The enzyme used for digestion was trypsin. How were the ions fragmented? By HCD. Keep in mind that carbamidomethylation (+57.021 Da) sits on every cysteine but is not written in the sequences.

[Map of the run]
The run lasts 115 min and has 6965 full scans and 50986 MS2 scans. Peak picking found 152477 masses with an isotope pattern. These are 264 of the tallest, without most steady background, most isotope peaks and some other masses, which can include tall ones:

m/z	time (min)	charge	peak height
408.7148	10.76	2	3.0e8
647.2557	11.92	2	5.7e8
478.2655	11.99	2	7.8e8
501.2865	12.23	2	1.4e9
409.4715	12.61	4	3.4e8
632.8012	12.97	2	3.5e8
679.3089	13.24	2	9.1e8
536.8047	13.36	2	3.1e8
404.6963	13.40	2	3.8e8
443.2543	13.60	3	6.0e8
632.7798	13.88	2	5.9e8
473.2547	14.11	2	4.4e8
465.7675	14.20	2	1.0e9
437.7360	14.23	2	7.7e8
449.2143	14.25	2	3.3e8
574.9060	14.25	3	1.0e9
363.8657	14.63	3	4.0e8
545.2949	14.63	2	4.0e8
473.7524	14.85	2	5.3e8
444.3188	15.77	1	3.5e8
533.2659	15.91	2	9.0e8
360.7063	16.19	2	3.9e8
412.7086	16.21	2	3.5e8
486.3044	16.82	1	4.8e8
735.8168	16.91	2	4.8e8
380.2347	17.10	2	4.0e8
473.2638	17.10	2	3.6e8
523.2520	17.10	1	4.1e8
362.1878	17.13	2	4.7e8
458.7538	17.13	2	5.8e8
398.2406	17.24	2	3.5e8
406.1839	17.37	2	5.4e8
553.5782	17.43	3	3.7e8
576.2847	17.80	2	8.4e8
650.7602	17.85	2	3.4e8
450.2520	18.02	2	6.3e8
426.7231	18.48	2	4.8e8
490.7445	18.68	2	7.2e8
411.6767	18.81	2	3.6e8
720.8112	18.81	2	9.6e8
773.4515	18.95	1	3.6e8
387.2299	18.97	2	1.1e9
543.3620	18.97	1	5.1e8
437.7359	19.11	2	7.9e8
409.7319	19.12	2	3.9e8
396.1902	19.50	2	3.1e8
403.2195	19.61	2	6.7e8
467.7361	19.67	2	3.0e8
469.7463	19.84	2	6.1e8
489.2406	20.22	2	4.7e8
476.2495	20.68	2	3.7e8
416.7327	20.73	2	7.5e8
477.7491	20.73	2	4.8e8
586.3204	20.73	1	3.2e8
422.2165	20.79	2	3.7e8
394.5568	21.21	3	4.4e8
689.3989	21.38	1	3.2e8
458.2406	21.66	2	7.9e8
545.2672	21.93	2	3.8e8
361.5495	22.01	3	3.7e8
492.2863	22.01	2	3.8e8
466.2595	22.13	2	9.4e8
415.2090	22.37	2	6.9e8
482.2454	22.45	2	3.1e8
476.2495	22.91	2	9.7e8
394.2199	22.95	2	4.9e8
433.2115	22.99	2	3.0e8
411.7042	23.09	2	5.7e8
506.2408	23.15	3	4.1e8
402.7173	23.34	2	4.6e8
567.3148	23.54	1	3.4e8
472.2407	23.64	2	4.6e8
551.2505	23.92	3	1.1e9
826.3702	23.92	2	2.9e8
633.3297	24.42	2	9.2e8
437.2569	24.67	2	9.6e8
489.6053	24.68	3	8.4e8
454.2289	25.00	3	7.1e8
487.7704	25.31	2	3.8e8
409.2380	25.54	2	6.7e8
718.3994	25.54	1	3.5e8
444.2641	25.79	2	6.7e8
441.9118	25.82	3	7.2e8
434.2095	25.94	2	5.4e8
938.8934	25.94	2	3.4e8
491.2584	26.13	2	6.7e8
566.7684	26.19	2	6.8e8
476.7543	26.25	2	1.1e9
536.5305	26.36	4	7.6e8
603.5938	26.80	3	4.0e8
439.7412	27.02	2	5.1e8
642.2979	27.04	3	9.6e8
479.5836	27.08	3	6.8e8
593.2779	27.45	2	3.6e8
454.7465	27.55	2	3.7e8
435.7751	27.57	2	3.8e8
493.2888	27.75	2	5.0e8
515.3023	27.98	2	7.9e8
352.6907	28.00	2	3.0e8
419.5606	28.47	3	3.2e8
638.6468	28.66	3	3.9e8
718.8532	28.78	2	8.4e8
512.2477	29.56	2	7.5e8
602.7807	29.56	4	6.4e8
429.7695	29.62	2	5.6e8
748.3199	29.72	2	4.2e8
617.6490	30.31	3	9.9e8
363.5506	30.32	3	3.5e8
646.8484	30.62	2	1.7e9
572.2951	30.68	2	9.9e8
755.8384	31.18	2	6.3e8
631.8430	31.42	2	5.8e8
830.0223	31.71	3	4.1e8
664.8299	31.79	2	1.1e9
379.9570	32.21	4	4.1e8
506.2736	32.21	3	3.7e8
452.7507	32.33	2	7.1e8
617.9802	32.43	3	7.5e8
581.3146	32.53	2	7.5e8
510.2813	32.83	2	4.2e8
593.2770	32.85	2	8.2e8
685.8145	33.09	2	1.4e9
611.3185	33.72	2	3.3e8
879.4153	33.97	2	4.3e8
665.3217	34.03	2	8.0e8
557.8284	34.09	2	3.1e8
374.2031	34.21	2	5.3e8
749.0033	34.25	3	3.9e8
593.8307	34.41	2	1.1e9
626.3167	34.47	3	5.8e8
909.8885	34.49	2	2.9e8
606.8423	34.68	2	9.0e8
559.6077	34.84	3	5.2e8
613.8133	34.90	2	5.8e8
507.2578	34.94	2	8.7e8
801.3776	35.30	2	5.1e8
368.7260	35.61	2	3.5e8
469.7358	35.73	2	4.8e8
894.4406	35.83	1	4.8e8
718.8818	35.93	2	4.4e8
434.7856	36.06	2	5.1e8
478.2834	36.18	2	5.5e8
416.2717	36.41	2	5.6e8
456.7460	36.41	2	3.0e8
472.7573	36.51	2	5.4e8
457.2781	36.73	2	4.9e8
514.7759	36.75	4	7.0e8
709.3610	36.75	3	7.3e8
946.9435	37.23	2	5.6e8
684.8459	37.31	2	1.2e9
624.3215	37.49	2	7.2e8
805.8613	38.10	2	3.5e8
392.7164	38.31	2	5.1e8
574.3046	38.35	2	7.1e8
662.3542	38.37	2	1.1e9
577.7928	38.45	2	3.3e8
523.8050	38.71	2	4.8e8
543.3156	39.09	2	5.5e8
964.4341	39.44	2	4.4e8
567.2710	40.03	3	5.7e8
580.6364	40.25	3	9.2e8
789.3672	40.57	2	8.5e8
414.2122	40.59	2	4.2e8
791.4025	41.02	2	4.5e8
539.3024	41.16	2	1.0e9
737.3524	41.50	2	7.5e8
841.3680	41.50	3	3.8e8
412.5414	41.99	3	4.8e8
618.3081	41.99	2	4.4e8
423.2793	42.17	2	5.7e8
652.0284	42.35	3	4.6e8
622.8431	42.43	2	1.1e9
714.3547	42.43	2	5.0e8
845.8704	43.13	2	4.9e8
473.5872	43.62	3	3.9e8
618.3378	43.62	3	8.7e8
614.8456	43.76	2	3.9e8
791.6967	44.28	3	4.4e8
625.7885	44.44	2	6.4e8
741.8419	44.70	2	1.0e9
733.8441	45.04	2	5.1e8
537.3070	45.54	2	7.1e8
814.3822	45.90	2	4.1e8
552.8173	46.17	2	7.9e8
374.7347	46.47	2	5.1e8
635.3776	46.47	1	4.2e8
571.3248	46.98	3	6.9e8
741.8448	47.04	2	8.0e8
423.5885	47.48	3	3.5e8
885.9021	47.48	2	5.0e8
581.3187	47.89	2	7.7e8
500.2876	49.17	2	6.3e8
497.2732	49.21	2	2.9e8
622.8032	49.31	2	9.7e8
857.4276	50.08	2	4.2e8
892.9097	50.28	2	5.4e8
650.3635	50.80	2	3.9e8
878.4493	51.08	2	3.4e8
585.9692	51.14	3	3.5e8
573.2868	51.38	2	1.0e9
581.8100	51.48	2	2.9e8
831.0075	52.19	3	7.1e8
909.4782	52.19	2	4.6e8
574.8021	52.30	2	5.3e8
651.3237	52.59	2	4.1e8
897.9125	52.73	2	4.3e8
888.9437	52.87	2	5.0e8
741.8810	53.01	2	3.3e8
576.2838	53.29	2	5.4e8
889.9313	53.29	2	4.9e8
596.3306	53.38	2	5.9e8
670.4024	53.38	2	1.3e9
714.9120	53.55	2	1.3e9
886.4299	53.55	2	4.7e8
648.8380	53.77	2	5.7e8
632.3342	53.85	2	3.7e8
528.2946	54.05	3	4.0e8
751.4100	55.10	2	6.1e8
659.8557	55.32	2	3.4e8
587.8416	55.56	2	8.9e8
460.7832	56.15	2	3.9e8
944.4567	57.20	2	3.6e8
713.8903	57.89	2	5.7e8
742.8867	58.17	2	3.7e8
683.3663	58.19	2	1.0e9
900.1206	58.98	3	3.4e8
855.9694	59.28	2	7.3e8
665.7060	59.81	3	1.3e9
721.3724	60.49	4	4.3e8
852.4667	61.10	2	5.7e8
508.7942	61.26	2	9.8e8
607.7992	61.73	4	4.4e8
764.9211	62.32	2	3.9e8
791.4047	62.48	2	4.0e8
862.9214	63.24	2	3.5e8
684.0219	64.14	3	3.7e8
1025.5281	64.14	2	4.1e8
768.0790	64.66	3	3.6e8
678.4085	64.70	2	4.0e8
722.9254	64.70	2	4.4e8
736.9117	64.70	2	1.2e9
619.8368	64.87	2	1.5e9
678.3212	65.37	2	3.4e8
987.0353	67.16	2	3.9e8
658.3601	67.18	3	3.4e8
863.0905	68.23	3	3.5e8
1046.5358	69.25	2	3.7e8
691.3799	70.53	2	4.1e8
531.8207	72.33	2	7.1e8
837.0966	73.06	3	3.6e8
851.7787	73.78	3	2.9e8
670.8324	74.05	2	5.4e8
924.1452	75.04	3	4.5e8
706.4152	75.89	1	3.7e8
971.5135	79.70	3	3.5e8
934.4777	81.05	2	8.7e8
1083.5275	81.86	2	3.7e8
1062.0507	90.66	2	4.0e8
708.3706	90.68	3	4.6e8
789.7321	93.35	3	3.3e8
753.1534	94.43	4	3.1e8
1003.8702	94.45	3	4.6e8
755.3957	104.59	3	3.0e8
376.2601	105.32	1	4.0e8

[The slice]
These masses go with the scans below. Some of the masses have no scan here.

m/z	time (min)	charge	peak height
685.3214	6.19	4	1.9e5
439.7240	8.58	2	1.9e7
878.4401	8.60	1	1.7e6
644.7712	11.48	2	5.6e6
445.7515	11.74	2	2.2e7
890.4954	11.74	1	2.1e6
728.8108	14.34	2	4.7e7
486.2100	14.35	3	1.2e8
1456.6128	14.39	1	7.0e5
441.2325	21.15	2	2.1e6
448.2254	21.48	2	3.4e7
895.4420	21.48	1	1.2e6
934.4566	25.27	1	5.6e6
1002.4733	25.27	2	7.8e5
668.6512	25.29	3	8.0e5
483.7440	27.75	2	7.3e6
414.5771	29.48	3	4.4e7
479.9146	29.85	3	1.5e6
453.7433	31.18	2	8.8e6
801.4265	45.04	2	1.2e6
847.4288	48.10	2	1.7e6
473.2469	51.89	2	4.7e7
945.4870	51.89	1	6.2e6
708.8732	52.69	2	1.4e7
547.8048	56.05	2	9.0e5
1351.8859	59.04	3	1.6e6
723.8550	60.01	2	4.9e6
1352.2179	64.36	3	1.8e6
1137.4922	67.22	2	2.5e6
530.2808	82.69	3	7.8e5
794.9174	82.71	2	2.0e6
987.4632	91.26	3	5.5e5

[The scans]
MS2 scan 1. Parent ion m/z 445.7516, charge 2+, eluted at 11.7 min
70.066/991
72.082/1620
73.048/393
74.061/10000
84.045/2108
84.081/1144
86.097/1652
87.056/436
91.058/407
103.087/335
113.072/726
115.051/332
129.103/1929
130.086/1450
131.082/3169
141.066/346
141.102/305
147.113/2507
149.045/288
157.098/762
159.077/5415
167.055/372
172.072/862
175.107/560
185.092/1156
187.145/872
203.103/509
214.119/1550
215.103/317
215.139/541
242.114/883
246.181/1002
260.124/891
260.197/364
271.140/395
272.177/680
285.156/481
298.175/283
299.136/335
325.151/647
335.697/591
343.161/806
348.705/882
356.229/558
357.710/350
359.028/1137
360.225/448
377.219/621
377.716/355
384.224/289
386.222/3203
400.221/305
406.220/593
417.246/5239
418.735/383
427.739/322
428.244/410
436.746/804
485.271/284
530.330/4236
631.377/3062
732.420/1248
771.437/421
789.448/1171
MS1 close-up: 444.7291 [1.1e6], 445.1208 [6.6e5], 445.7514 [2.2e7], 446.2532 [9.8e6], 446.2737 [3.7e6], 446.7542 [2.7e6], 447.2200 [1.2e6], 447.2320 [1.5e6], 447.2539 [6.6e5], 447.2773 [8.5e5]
Leading candidate: TGTTIGNVK - 99%
Peak identities: 74.061: a1, 159.077: b2, 417.246: y4, 530.330: y5, 386.222: y8-18^2, 131.082: a2, 631.377: y6, 147.113: y1, 129.103: y1-18, 86.097: L/I immonium, 72.082: V immonium, 214.119: internal NV, 130.086: y1-17, 732.420: y7, 789.448: y8, 185.092: internal TT-18, 84.081: K-17 immonium, 246.181: y2, 260.124: b3, 242.114: b3-18, 187.145: internal TI-28, 172.072: internal GN, 343.161: b4-18, 436.746: prec-18^2, 175.107: internal TT-28, 215.139: internal TI, 203.103: internal TT, 285.156: internal IGN, 360.225: y3, 87.056: N immonium, 771.437: y8-18, 271.140: internal GNV, 357.710: y7-18^2, 141.066: b2-18, 400.221: y4-17, 384.224: internal IGNV

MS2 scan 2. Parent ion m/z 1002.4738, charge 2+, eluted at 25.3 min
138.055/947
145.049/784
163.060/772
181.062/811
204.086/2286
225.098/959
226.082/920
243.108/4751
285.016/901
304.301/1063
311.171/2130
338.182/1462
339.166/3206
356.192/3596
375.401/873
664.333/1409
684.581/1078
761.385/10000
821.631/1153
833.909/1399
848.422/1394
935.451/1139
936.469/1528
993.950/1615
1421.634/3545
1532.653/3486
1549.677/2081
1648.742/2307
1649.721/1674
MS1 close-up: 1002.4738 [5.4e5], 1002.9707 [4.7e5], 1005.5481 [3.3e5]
Leading candidate: QNIVQGGENESSPPSTTMK - 90%
Peak identities: 761.385: y7, 243.108: b2, 356.192: b3, 1532.653: y15-17, 339.166: b3-17, 1648.742: y16, 1549.677: y15, 993.950: prec-17^2, 338.182: b3-18, 664.333: y6, 848.422: y8, 935.451: y9, 225.098: b2-18, 226.082: b2-17

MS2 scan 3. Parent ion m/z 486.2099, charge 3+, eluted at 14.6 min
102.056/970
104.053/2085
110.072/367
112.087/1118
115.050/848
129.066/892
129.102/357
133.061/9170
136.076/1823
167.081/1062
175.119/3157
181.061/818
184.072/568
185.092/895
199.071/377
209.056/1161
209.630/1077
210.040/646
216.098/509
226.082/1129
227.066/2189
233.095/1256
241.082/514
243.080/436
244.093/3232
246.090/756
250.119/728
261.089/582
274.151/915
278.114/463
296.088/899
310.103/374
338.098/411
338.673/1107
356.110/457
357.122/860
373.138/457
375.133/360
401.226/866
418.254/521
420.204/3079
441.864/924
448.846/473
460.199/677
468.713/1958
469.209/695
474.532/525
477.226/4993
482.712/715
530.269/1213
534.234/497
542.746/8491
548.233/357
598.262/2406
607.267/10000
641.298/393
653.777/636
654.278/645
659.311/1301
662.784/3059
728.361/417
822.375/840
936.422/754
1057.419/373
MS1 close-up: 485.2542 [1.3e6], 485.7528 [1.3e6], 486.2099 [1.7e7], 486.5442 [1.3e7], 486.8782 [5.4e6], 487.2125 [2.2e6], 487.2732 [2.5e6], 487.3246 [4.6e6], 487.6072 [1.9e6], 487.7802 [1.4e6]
Leading candidate: DQEMNYEESRR - 99%
Peak identities: 607.267: y9^2, 542.746: y8^2, 477.226: y7^2, 244.093: b2, 175.119: y1, 420.204: y6^2, 662.784: y10-17^2, 598.262: y9-18^2, 227.066: b2-17, 104.053: M immonium, 468.713: y7-17^2, 136.076: Y immonium, 659.311: y5-17, 233.095: internal EM-28, 530.269: y4-17, 226.082: b2-18, 112.087: R-17 immonium, 338.673: y5^2, 209.630: y3^2, 102.056: E immonium, 274.151: y4^2, 401.226: y3-17, 357.122: internal EMN-18, 822.375: y6-17, 246.090: internal MN, 936.422: y7-17, 250.119: internal NY-28, 261.089: internal EM, 418.254: y3, 216.098: a2, 534.234: y8-17^2, 278.114: internal NY, 373.138: b3, 356.110: b3-17, 243.080: internal EM-18, 375.133: internal EMN

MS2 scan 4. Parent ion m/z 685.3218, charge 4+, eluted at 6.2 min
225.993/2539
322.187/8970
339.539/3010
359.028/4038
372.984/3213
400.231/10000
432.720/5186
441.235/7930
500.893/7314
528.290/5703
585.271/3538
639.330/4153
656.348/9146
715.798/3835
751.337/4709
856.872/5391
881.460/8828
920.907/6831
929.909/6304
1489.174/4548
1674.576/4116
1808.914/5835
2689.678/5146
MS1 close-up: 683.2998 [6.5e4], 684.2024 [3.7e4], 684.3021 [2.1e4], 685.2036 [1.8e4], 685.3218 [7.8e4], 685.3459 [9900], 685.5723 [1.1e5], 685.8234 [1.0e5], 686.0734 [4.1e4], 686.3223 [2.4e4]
Leading candidate: QAQEQHHQQHHQPDQPQQQPQR - 60%; else something unlisted - 40%
Peak identities: 400.231: y3, 656.348: y5, 881.460: y7, 441.235: y7^2, 920.907: b15-17^2, 528.290: y4, 856.872: b14-17^2, 432.720: y7-17^2

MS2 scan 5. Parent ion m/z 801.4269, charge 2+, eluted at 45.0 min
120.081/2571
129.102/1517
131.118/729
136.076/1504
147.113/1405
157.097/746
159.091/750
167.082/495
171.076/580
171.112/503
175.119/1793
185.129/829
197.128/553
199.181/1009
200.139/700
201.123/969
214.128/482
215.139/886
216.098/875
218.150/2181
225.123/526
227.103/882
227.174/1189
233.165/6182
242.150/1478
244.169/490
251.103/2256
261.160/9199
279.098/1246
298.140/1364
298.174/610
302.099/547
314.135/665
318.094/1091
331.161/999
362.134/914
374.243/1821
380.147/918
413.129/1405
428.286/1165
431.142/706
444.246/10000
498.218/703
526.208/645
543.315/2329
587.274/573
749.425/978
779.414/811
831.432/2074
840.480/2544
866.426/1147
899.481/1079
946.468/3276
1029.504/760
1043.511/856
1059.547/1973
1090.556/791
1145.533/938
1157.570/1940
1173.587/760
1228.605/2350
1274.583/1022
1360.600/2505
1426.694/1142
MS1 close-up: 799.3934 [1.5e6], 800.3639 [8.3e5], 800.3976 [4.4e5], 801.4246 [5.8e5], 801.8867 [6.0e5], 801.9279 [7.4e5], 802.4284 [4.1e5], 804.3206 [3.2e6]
Leading candidate: IFIASDDPTVVPEAK - 99%
Peak identities: 444.246: y4, 261.160: b2, 233.165: a2, 120.081: F immonium, 840.480: y8, 1228.605: y12, 543.315: y5, 218.150: y2, 1059.547: b10, 1157.570: y11, 374.243: b3, 129.102: y1-18, 147.113: y1, 298.140: internal PEA, 318.094: internal SDD, 201.123: y2-17, 227.103: internal PE, 185.129: internal IA, 200.139: y2-18, 314.135: internal DPT, 298.174: internal PTV, 197.128: internal VP

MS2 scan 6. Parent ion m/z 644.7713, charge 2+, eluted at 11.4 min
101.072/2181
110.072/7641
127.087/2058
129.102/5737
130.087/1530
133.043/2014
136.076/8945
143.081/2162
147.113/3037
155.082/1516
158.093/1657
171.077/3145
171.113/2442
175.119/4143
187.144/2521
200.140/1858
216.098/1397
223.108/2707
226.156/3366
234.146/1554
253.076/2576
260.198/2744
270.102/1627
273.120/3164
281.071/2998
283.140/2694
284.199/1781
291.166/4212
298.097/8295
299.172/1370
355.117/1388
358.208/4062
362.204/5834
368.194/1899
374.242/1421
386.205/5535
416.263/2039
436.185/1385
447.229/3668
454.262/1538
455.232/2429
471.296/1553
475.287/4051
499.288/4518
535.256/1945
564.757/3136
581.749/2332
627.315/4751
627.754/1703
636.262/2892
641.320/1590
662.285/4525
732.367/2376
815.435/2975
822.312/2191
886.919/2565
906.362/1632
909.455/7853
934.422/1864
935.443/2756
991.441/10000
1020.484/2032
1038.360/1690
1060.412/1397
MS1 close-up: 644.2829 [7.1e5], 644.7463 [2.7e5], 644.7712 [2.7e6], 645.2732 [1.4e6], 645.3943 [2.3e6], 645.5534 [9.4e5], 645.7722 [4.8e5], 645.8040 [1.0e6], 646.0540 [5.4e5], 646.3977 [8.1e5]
Leading candidate: CHGSDAVDSANR - 99%
Peak identities: 991.441: y10, 298.097: b2, 110.072: H immonium, 175.119: y1, 447.229: y4, 273.120: internal SAN, 564.757: y11^2, 636.262: prec-17^2, 732.367: y7, 133.043: a1, 934.422: y9, 158.093: y1-17, 270.102: a2, 355.117: b3

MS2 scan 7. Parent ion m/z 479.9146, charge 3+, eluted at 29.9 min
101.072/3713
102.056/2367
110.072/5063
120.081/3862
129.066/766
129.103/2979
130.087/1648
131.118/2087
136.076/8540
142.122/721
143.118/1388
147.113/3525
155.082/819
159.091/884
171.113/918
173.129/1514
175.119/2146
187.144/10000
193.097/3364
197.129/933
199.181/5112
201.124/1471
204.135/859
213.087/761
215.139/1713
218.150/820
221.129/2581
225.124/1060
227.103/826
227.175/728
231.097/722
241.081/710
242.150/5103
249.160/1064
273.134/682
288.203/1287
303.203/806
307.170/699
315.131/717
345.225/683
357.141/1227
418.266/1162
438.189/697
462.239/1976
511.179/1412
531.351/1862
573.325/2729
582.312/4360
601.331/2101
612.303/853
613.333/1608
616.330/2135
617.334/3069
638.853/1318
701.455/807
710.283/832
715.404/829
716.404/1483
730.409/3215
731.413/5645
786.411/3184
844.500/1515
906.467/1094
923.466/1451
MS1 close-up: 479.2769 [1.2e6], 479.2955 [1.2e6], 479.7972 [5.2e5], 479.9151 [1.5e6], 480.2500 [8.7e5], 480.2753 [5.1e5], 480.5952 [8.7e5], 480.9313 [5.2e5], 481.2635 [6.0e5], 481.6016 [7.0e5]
Leading candidate: TINWHGQPSELR - 99%
Peak identities: 187.144: a2, 110.072: H immonium, 101.072: Q immonium, 786.411: y7, 102.056: E immonium, 175.119: y1, 601.331: y5, 462.239: y8^2, 215.139: b2, 923.466: y8, 288.203: y2, 197.129: b2-18, 159.091: W immonium, 612.303: y10^2, 438.189: internal NWH

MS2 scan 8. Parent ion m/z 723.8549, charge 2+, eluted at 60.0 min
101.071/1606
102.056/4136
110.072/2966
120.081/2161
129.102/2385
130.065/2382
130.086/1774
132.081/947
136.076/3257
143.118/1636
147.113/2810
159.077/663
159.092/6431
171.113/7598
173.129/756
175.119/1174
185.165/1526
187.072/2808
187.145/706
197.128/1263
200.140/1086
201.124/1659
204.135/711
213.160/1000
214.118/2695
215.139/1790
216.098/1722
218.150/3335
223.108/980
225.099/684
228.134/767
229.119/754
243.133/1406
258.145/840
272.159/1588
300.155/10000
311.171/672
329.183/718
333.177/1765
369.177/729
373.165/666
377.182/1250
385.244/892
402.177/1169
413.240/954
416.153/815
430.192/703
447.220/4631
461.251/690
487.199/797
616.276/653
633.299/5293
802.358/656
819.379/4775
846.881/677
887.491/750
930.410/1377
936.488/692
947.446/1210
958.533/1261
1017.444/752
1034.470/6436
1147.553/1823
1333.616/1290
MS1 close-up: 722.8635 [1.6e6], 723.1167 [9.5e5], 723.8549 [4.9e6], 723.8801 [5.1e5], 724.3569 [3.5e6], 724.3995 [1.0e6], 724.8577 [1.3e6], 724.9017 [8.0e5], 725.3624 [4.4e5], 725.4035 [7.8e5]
Leading candidate: LGELSQWWNDAK - 99%
Peak identities: 300.155: b3, 171.113: b2, 1034.470: y8, 159.092: W immonium, 633.299: y5, 819.379: y6, 447.220: y4, 102.056: E immonium, 218.150: y2, 147.113: y1, 187.072: internal GE, 129.102: y1-18, 1147.553: y9, 215.139: internal EL-28, 130.086: y1-17, 333.177: y3, 216.098: internal SQ, 201.124: y2-17, 143.118: a2, 101.071: Q immonium, 272.159: a3, 243.133: internal EL, 930.410: y7-17, 1333.616: y11, 947.446: y7, 402.177: internal SQW, 200.140: y2-18, 413.240: b4, 385.244: a4, 416.153: internal WND, 1017.444: y8-17, 329.183: internal LSQ, 430.192: y4-17, 311.171: internal LSQ-18, 373.165: internal WW, 159.077: internal GE-28, 802.358: y6-17, 616.276: y5-17

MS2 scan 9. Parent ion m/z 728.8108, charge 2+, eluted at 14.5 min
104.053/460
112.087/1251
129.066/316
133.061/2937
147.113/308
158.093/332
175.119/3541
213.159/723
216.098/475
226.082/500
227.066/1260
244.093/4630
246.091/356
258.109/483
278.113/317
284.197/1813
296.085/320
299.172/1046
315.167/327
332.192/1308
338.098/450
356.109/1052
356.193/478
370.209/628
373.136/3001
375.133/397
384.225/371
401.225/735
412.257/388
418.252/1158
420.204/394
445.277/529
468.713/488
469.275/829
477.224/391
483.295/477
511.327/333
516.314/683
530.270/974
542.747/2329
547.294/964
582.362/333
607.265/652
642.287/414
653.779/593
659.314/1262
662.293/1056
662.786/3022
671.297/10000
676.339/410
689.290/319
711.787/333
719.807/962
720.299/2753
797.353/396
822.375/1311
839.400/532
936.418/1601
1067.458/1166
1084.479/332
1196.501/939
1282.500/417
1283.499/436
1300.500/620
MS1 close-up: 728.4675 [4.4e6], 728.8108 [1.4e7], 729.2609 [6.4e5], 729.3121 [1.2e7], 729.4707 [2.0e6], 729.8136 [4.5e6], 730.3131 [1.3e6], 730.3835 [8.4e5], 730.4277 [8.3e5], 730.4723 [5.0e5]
The same neutral mass as scan 3, at another charge and at about the same time. Recurring here: scan 3's b2, b3, y1, y3, y6^2, y7^2, y8^2 and y9^2.
Leading candidate: DQEMNYEESRR - 99%
Peak identities: 671.297: y10^2, 244.093: b2, 175.119: y1, 662.786: y10-17^2, 373.136: b3, 720.299: prec-17^2, 542.747: y8^2, 936.418: y7-17, 822.375: y6-17, 659.314: y5-17, 227.066: b2-17, 112.087: R-17 immonium, 1067.458: y8-17, 418.252: y3, 662.293: y10-18^2, 356.109: b3-17, 530.270: y4-17, 547.294: y4, 719.807: prec-18^2, 1196.501: y9-17, 401.225: y3-17, 607.265: y9^2, 839.400: y6, 226.082: b2-18, 468.713: y7-17^2, 258.109: internal QE, 216.098: a2, 104.053: M immonium, 1283.499: b10 isotope, 1282.500: b10, 676.339: y5, 375.133: internal EMN, 420.204: y6^2, 477.224: y7^2, 246.091: internal MN, 1084.479: y8, 158.093: y1-17, 278.113: internal NY

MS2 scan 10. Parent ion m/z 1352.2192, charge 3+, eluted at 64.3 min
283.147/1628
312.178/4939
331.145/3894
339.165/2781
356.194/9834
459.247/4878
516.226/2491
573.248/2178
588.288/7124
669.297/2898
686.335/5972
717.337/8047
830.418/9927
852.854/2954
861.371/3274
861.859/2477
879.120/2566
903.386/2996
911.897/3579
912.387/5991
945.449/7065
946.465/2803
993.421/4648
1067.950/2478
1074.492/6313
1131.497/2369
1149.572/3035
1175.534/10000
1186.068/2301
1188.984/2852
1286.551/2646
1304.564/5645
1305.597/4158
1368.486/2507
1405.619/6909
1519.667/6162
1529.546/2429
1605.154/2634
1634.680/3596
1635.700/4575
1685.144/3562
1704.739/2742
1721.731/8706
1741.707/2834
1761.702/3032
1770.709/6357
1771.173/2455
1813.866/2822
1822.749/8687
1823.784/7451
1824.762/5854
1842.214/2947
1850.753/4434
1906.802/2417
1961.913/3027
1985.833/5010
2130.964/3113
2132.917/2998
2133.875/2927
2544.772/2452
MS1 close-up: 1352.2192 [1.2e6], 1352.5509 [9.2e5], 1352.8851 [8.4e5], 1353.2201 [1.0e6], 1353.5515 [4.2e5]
Leading candidate: NQLCGLCGNNDDESTN[Deamidated]EFYTSDNTETEDIEEFHR - 55%; else NQLCGLCGN[Deamidated]NDDESTNEFYTSDNTETEDIEEFHR - 10%; else NQLCGLCGNN[Deamidated]DDESTNEFYTSDNTETEDIEEFHR - 10%; else NQLCGLCGNNDDESTNEFYTSDNTETEDIEEFHR isolated at M+1 - 5%; else something unlisted - 20%
Peak identities for the leading candidate: 1175.534: y9, 830.418: y6, 356.194: b3, 1721.731: y14, 1822.749: y15, 717.337: y5, 588.288: y4, 945.449: y7, 1405.619: y11, 1074.492: y8, 1519.667: y12, 686.335: b6, 1304.564: y10, 1985.833: y16, 312.178: y2, 459.247: y3, 993.421: y16^2, 331.145: internal LCG, 1634.680: y13, 911.897: y15^2, 1685.144: y28^2, 861.371: y14^2, 1761.702: y30-17^2, 2132.917: y17, 903.386: b8, 852.854: y14-17^2, 669.297: b6-17, 1188.984: y19^2, 1741.707: y29^2, 339.165: b3-17, 1286.551: y10-18, 1605.154: y27^2, 516.226: b4, 1131.497: y18^2, 573.248: b5

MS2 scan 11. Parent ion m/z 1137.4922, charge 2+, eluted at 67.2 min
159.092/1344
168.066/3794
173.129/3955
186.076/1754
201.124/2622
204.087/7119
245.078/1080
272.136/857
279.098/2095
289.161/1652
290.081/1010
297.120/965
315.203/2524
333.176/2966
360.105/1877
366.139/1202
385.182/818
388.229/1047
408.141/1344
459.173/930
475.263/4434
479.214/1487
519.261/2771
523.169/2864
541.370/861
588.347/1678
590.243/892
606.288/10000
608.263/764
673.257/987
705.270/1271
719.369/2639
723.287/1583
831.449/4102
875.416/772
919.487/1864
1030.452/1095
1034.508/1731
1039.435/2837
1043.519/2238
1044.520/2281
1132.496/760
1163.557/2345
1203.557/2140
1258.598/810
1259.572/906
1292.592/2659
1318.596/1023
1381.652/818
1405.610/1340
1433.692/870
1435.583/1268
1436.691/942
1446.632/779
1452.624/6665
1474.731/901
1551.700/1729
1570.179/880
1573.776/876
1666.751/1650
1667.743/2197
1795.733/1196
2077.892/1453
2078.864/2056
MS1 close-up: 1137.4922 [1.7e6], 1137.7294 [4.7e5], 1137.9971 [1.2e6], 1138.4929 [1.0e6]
Leading candidate: SLYDEDVCEEDSLISWGEK - 99%
Peak identities: 606.288: y5, 1452.624: y12, 173.129: a2, 333.176: y3, 523.169: internal YDED, 519.261: y4, 1292.592: y11, 719.369: y6, 201.124: b2, 1163.557: y10, 1667.743: y14 isotope, 279.098: internal YD, 360.105: internal DED, 919.487: y8, 1034.508: y9, 1551.700: y13, 1666.751: y14, 723.287: b6, 479.214: b4, 159.092: W immonium, 408.141: internal YDE, 705.270: b6-18, 1435.583: y12-17, 1795.733: y15, 245.078: internal DE, 290.081: internal CE, 459.173: internal DEDV, 590.243: b5-18, 608.263: b5

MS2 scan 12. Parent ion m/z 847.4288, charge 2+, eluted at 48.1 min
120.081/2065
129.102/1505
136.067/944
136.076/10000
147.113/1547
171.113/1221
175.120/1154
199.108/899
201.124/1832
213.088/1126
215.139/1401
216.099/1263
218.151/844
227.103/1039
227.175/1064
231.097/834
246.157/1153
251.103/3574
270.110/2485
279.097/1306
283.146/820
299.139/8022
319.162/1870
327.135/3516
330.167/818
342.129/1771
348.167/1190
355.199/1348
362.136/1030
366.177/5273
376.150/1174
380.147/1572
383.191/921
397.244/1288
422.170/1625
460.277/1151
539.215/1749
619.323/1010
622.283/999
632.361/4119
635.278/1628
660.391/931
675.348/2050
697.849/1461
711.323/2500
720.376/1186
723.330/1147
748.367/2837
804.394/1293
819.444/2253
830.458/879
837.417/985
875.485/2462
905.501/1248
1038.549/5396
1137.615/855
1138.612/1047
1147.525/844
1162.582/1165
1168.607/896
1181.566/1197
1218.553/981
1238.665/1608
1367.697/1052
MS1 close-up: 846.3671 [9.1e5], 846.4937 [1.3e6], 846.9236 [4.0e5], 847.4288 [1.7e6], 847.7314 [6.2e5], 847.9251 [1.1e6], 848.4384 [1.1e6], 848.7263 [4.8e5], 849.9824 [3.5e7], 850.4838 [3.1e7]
Leading candidate: YYETVYTNSLEIAK - 90%
Peak identities: 136.076: Y immonium, 299.139: a2, 1038.549: y9, 327.135: b2, 875.485: y8, 675.348: y12-18^2, 201.124: y2-17, 539.215: b4-18, 1238.665: y11, 147.113: y1, 129.102: y1-18, 460.277: y4, 1367.697: y12, 1138.612: y10 isotope, 660.391: y6, 1137.615: y10, 218.151: y2, 330.167: internal ETV

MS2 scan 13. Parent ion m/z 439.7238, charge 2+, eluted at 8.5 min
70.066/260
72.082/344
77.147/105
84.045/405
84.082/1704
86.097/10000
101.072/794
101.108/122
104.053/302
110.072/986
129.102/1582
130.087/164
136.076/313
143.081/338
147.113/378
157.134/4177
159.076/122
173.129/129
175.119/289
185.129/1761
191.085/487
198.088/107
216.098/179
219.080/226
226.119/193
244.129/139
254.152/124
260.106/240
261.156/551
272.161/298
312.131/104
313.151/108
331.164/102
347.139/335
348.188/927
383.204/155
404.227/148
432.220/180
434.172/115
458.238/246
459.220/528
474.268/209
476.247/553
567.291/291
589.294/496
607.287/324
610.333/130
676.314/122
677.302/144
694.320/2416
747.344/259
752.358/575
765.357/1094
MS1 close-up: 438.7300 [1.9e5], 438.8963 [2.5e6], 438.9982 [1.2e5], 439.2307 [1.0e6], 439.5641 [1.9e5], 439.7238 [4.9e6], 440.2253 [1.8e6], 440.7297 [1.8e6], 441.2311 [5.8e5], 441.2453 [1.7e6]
Leading candidate: LASMQSNK - 99%
Peak identities: 86.097: L/I immonium, 157.134: a2, 694.320: y6, 185.129: b2, 84.082: K-17 immonium, 129.102: y1-18, 765.357: y7, 348.188: y3, 101.072: Q immonium, 476.247: y4, 261.156: y2, 459.220: y4-17, 191.085: internal SM-28, 84.045: Q-17 immonium, 147.113: y1, 347.139: internal SMQ, 607.287: y5, 104.053: M immonium, 272.161: b3, 747.344: y7-18, 458.238: y4-18, 260.106: internal MQ, 219.080: internal SM, 216.098: internal QS, 130.087: y1-17, 244.129: y2-17, 254.152: b3-18, 101.108: K immonium, 676.314: y6-18, 159.076: internal AS, 434.172: internal SMQS, 198.088: internal QS-18, 331.164: y3-17
Probably co-isolated: RPEVQHYQTR [z=3] - 175.119: y1, 383.204: b3, 404.227: y3, 567.291: y4, 610.333: b5

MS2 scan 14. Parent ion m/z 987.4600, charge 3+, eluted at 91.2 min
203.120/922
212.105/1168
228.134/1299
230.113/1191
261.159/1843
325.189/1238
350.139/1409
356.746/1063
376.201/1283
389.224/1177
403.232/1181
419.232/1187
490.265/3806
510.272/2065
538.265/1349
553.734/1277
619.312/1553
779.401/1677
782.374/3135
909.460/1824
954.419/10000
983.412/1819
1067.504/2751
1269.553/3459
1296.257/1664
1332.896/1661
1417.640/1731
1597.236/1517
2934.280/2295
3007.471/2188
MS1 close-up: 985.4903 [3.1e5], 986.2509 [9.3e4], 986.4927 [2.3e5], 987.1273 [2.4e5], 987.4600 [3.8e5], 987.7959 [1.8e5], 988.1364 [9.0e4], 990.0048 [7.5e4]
Leading candidate: FLNYLQFLN[Deamidated]GNSMFSDIGDYESANAK isolated at M+1 - 50%; else FLNYLQFLNGNSMFSDIGDYESANAK isolated at M+2 - 25%; else FLNYLQFLNGN[Deamidated]SMFSDIGDYESANAK isolated at M+1 - 10%
Peak identities for the leading candidate: 954.419: y9, 490.265: y5, 1269.553: y12, 782.374: y7, 1067.504: y10, 510.272: a4, 261.159: b2, 909.460: b7-17, 779.401: b6, 619.312: y6, 538.265: b4, 228.134: internal LN, 403.232: y4

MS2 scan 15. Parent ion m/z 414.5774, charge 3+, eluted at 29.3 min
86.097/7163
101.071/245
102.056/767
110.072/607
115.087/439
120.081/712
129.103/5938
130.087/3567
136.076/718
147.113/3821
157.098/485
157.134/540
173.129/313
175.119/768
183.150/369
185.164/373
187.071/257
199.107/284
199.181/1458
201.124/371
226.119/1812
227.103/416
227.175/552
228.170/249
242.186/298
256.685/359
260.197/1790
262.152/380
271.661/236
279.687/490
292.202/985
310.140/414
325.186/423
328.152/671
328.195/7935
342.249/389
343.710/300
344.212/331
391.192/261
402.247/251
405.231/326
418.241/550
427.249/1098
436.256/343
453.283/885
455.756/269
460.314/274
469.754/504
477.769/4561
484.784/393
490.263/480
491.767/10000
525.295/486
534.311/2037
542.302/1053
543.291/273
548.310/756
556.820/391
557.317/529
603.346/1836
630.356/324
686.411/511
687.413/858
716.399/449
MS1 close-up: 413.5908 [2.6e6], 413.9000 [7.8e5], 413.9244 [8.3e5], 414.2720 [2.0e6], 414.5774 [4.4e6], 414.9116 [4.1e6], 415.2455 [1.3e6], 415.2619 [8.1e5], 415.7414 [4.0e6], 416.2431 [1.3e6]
Leading candidate: not identified

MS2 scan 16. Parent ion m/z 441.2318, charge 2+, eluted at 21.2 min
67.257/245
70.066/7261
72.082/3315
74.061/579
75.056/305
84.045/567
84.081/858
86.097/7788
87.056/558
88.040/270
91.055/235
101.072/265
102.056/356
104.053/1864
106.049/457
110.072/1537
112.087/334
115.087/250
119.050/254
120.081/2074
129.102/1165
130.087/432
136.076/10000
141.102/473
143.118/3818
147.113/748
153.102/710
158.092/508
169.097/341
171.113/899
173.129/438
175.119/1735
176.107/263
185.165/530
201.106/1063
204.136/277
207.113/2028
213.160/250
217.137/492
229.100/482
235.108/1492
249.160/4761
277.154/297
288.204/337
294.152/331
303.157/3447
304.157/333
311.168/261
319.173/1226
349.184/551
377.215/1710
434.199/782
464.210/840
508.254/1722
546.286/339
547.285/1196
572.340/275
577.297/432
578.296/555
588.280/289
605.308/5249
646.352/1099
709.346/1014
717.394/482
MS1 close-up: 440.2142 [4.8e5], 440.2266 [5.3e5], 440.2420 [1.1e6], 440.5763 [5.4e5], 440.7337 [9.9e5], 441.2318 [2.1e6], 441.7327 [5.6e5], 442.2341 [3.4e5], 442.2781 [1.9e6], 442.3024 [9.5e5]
Leading candidate: YIPMTTR - 40%; else something unlisted - 60%
Peak identities: 136.076: Y immonium, 86.097: L/I immonium, 70.066: P immonium, 605.308: y5, 249.160: a2, 303.157: y5^2, 104.053: M immonium, 175.119: y1, 508.254: y4, 377.215: y3, 201.106: internal PM-28, 74.061: T immonium, 158.092: y1-17, 229.100: internal PM, 112.087: R-17 immonium, 294.152: y5-18^2, 277.154: b2, 588.280: b5-18

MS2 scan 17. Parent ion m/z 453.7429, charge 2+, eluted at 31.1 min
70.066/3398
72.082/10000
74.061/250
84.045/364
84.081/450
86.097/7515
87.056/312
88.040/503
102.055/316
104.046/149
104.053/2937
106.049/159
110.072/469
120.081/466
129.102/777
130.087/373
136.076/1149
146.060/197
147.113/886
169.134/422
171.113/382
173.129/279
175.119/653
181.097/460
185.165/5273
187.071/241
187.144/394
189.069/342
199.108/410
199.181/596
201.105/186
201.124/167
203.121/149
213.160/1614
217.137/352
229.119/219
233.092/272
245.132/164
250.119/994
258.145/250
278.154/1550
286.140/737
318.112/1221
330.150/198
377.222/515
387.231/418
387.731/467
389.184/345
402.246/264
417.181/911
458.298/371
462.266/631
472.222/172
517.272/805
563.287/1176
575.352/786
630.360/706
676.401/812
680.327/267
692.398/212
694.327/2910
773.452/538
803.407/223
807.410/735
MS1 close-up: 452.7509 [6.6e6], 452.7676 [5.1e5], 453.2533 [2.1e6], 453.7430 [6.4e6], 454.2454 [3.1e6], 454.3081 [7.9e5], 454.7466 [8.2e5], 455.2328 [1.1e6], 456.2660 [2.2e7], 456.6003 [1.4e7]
Leading candidate: VLMGEVMK - 99%
Peak identities: 72.082: V immonium, 86.097: L/I immonium, 185.165: a2, 104.053: M immonium, 694.327: y6, 213.160: b2, 278.154: y2, 318.112: internal MGE, 563.287: y5, 417.181: internal MGEV, 147.113: y1, 129.102: y1-18, 286.140: internal GEV, 807.410: y7, 377.222: y3, 84.081: K-17 immonium, 130.087: y1-17, 84.045: E-18 immonium, 217.137: internal LM-28, 189.069: internal MG, 102.055: E immonium, 187.071: internal GE, 229.119: internal EV, 201.124: internal EV-28, 245.132: internal LM
Probably co-isolated: MPTISSIR [z=2] - 175.119: y1, 330.150: b3, 462.266: y4, 575.352: y5, 676.401: y6, 773.452: y7

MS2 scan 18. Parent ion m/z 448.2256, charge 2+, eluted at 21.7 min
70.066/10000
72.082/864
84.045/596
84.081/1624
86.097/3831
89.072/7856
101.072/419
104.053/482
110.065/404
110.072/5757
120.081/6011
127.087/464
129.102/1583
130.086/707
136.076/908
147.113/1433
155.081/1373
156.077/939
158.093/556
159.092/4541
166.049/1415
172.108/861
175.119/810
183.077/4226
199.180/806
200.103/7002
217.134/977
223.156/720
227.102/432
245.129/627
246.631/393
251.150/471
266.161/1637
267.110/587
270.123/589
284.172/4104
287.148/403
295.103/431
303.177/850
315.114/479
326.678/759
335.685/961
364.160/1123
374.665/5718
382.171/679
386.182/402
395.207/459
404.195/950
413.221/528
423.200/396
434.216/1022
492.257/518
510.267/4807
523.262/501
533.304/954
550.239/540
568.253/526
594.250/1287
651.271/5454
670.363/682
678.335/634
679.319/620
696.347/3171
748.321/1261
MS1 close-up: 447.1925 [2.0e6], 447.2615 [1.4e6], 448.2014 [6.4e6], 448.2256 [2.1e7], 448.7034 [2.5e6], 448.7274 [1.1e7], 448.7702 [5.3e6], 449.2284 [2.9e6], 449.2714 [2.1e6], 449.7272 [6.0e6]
Leading candidate: AQWPEHK - 98%
Peak identities: 70.066: P immonium, 200.103: b2, 110.072: H immonium, 510.267: y4, 159.092: W immonium, 183.077: b2-17, 284.172: y2, 696.347: y5, 266.161: y2-18, 84.081: K-17 immonium, 129.102: y1-18, 147.113: y1, 364.160: internal PEH, 404.195: y6-17^2, 172.108: a2, 130.086: y1-17, 678.335: y5-18, 679.319: y5-17, 84.045: E-18 immonium, 267.110: internal EH, 550.239: internal WPEH, 492.257: y4-18, 395.207: y3-18, 227.102: internal PE, 101.072: Q immonium, 386.182: b3, 246.631: y4-18^2

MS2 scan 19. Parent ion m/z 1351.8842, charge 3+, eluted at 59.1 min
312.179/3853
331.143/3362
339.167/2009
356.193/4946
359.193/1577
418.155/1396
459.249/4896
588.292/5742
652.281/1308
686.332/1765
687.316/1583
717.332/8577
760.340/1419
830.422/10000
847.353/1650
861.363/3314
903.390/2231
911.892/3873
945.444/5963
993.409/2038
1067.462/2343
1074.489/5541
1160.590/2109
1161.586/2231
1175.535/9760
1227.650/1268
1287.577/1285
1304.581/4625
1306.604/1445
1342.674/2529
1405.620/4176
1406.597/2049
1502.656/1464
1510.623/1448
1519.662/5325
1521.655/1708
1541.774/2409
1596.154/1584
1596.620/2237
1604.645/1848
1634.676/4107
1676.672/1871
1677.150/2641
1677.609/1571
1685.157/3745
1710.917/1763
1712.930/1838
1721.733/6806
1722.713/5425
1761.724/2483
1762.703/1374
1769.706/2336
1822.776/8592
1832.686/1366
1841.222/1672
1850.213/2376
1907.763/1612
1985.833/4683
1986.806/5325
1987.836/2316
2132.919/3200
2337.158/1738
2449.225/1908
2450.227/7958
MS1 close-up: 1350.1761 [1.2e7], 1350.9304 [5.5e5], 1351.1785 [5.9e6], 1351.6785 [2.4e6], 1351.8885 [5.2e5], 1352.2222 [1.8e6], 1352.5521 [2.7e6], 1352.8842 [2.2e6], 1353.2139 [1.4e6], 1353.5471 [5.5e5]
Leading candidate: NQLCGLCGNNDDESTNEFYTSDNTETEDIEEFHR - 99%
Peak identities: 830.422: y6, 1175.535: y9, 1822.776: y15, 717.332: y5, 1721.733: y14, 945.444: y7, 588.292: y4, 1074.489: y8, 1519.662: y12, 356.193: b3, 459.249: y3, 1985.833: y16, 1304.581: y10, 1405.620: y11, 1634.676: y13, 911.892: y15^2, 312.179: y2, 331.143: internal LCG, 861.363: y14^2, 2132.919: y17, 1769.706: y30^2, 903.390: b8, 993.409: y16^2, 339.167: b3-17, 1604.645: y27^2, 686.332: b6, 1841.222: y31-17^2, 1596.154: y27-17^2, 1502.656: y12-17, 1510.623: y25-17^2, 760.340: y12^2, 418.155: internal TSDN

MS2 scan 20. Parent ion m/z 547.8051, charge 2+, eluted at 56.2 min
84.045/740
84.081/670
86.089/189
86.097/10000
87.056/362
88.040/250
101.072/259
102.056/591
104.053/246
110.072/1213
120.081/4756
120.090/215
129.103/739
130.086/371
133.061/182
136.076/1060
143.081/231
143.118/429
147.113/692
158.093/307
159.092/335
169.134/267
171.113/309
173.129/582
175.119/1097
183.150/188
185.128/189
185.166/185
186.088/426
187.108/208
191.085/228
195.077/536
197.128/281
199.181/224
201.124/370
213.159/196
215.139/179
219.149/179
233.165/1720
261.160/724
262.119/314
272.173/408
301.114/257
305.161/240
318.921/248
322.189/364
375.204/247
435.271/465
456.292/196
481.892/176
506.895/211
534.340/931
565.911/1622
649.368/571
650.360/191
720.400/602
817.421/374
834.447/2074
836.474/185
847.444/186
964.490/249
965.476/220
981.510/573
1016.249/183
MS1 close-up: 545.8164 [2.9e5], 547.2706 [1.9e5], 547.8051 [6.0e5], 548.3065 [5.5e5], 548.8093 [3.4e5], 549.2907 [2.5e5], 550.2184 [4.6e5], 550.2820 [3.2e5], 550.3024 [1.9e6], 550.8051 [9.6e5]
Leading candidate: IFNADVIFR - 99%
Peak identities: 86.097: L/I immonium, 120.081: F immonium, 834.447: y7, 233.165: a2, 175.119: y1, 534.340: y4, 261.160: b2, 720.400: y6, 981.510: y8, 649.368: y5, 435.271: y3, 186.088: internal NA, 817.421: y7-17, 322.189: y2, 87.056: N immonium, 262.119: internal FN, 158.093: y1-17, 301.114: internal NAD, 88.040: D immonium, 964.490: y8-17, 375.204: b3, 305.161: y2-17, 213.159: internal VI, 185.166: internal VI-28

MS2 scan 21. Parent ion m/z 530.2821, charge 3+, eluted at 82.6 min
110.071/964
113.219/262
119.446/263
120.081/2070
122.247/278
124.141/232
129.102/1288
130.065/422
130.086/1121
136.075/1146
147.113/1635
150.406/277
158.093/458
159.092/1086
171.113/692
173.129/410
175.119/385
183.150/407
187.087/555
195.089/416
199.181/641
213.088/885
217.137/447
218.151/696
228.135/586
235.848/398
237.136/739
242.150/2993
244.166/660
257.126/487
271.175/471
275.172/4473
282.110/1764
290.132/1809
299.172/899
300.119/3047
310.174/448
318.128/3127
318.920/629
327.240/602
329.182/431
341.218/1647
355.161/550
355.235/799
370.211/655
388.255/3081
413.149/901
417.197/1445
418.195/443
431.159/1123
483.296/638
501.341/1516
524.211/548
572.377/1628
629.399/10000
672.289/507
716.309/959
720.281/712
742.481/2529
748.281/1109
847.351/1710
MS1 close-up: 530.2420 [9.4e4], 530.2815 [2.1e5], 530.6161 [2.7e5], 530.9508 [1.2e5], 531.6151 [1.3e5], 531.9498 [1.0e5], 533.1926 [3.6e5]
Leading candidate: MWVPDSMIGALIGAK - 99%
Peak identities: 629.399: y7, 275.172: y3, 318.128: b2, 388.255: y4, 300.119: b2-18, 242.150: internal IGA, 742.481: y8, 290.132: a2, 847.351: b7, 147.113: y1, 572.377: y6, 501.341: y5, 417.197: b3, 129.102: y1-18, 431.159: internal PDSM, 130.086: y1-17, 159.092: W immonium, 716.309: b6, 213.088: internal PD, 355.235: internal IGAL, 218.151: y2, 171.113: internal IG

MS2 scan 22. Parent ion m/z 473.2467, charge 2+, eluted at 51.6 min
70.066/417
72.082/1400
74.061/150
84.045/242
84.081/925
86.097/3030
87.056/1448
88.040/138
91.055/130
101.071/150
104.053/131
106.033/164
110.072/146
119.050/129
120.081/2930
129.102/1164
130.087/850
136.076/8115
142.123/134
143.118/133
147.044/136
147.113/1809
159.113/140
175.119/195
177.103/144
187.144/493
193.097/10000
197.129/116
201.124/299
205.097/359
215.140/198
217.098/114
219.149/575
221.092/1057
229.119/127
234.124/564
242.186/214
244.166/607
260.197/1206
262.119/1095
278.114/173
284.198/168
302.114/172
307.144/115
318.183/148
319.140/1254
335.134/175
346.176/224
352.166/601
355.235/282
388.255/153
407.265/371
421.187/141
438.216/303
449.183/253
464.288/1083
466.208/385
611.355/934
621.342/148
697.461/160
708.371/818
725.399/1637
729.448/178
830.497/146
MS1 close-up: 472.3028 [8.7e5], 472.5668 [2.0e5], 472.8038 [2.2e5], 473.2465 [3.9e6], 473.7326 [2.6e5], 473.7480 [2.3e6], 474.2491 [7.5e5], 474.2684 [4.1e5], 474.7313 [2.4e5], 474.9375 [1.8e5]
Leading candidate: GYNFGFLK - 99%
Peak identities: 193.097: a2, 136.076: Y immonium, 86.097: L/I immonium, 120.081: F immonium, 147.113: y1, 725.399: y6, 87.056: N immonium, 319.140: internal NFG, 260.197: y2, 129.102: y1-18, 262.119: internal NF, 464.288: y4, 221.092: b2, 611.355: y5, 84.081: K-17 immonium, 130.087: y1-17, 708.371: y6-17, 352.166: internal FGF, 234.124: internal NF-28, 466.208: internal NFGF, 407.265: y3, 205.097: internal FG, 242.186: y2-18, 335.134: b3, 278.114: internal YN, 318.183: internal GFL, 177.103: internal FG-28, 307.144: a3

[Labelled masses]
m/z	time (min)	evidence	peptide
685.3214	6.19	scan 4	QAQEQHHQQHHQPDQPQQQPQR (uncertain)
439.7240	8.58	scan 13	LASMQSNK
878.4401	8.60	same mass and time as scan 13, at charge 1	LASMQSNK
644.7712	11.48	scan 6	CHGSDAVDSANR
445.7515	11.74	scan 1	TGTTIGNVK
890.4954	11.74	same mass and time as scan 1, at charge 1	TGTTIGNVK
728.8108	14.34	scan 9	DQEMNYEESRR
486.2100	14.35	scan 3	DQEMNYEESRR
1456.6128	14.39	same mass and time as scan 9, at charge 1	DQEMNYEESRR
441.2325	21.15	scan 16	YIPMTTR (only a guess)
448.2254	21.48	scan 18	AQWPEHK
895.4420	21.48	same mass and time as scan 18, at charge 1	AQWPEHK
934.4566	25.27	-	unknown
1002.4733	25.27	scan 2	QNIVQGGENESSPPSTTMK
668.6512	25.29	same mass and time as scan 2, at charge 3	QNIVQGGENESSPPSTTMK
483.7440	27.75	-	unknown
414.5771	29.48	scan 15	unknown
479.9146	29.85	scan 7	TINWHGQPSELR
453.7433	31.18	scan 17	VLMGEVMK
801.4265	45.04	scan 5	IFIASDDPTVVPEAK
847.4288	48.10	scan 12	YYETVYTNSLEIAK
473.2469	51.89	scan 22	GYNFGFLK
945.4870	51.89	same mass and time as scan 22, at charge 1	GYNFGFLK
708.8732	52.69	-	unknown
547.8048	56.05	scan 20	IFNADVIFR
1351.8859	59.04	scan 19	NQLCGLCGNNDDESTNEFYTSDNTETEDIEEFHR
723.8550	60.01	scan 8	LGELSQWWNDAK
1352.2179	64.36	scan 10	NQLCGLCGNNDDESTN[Deamidated]EFYTSDNTETEDIEEFHR (modification uncertain)
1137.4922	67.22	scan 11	SLYDEDVCEEDSLISWGEK
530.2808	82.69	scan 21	MWVPDSMIGALIGAK
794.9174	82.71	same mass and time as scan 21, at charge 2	MWVPDSMIGALIGAK
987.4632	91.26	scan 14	FLNYLQFLN[Deamidated]GNSMFSDIGDYESANAK isolated at M+1 (uncertain)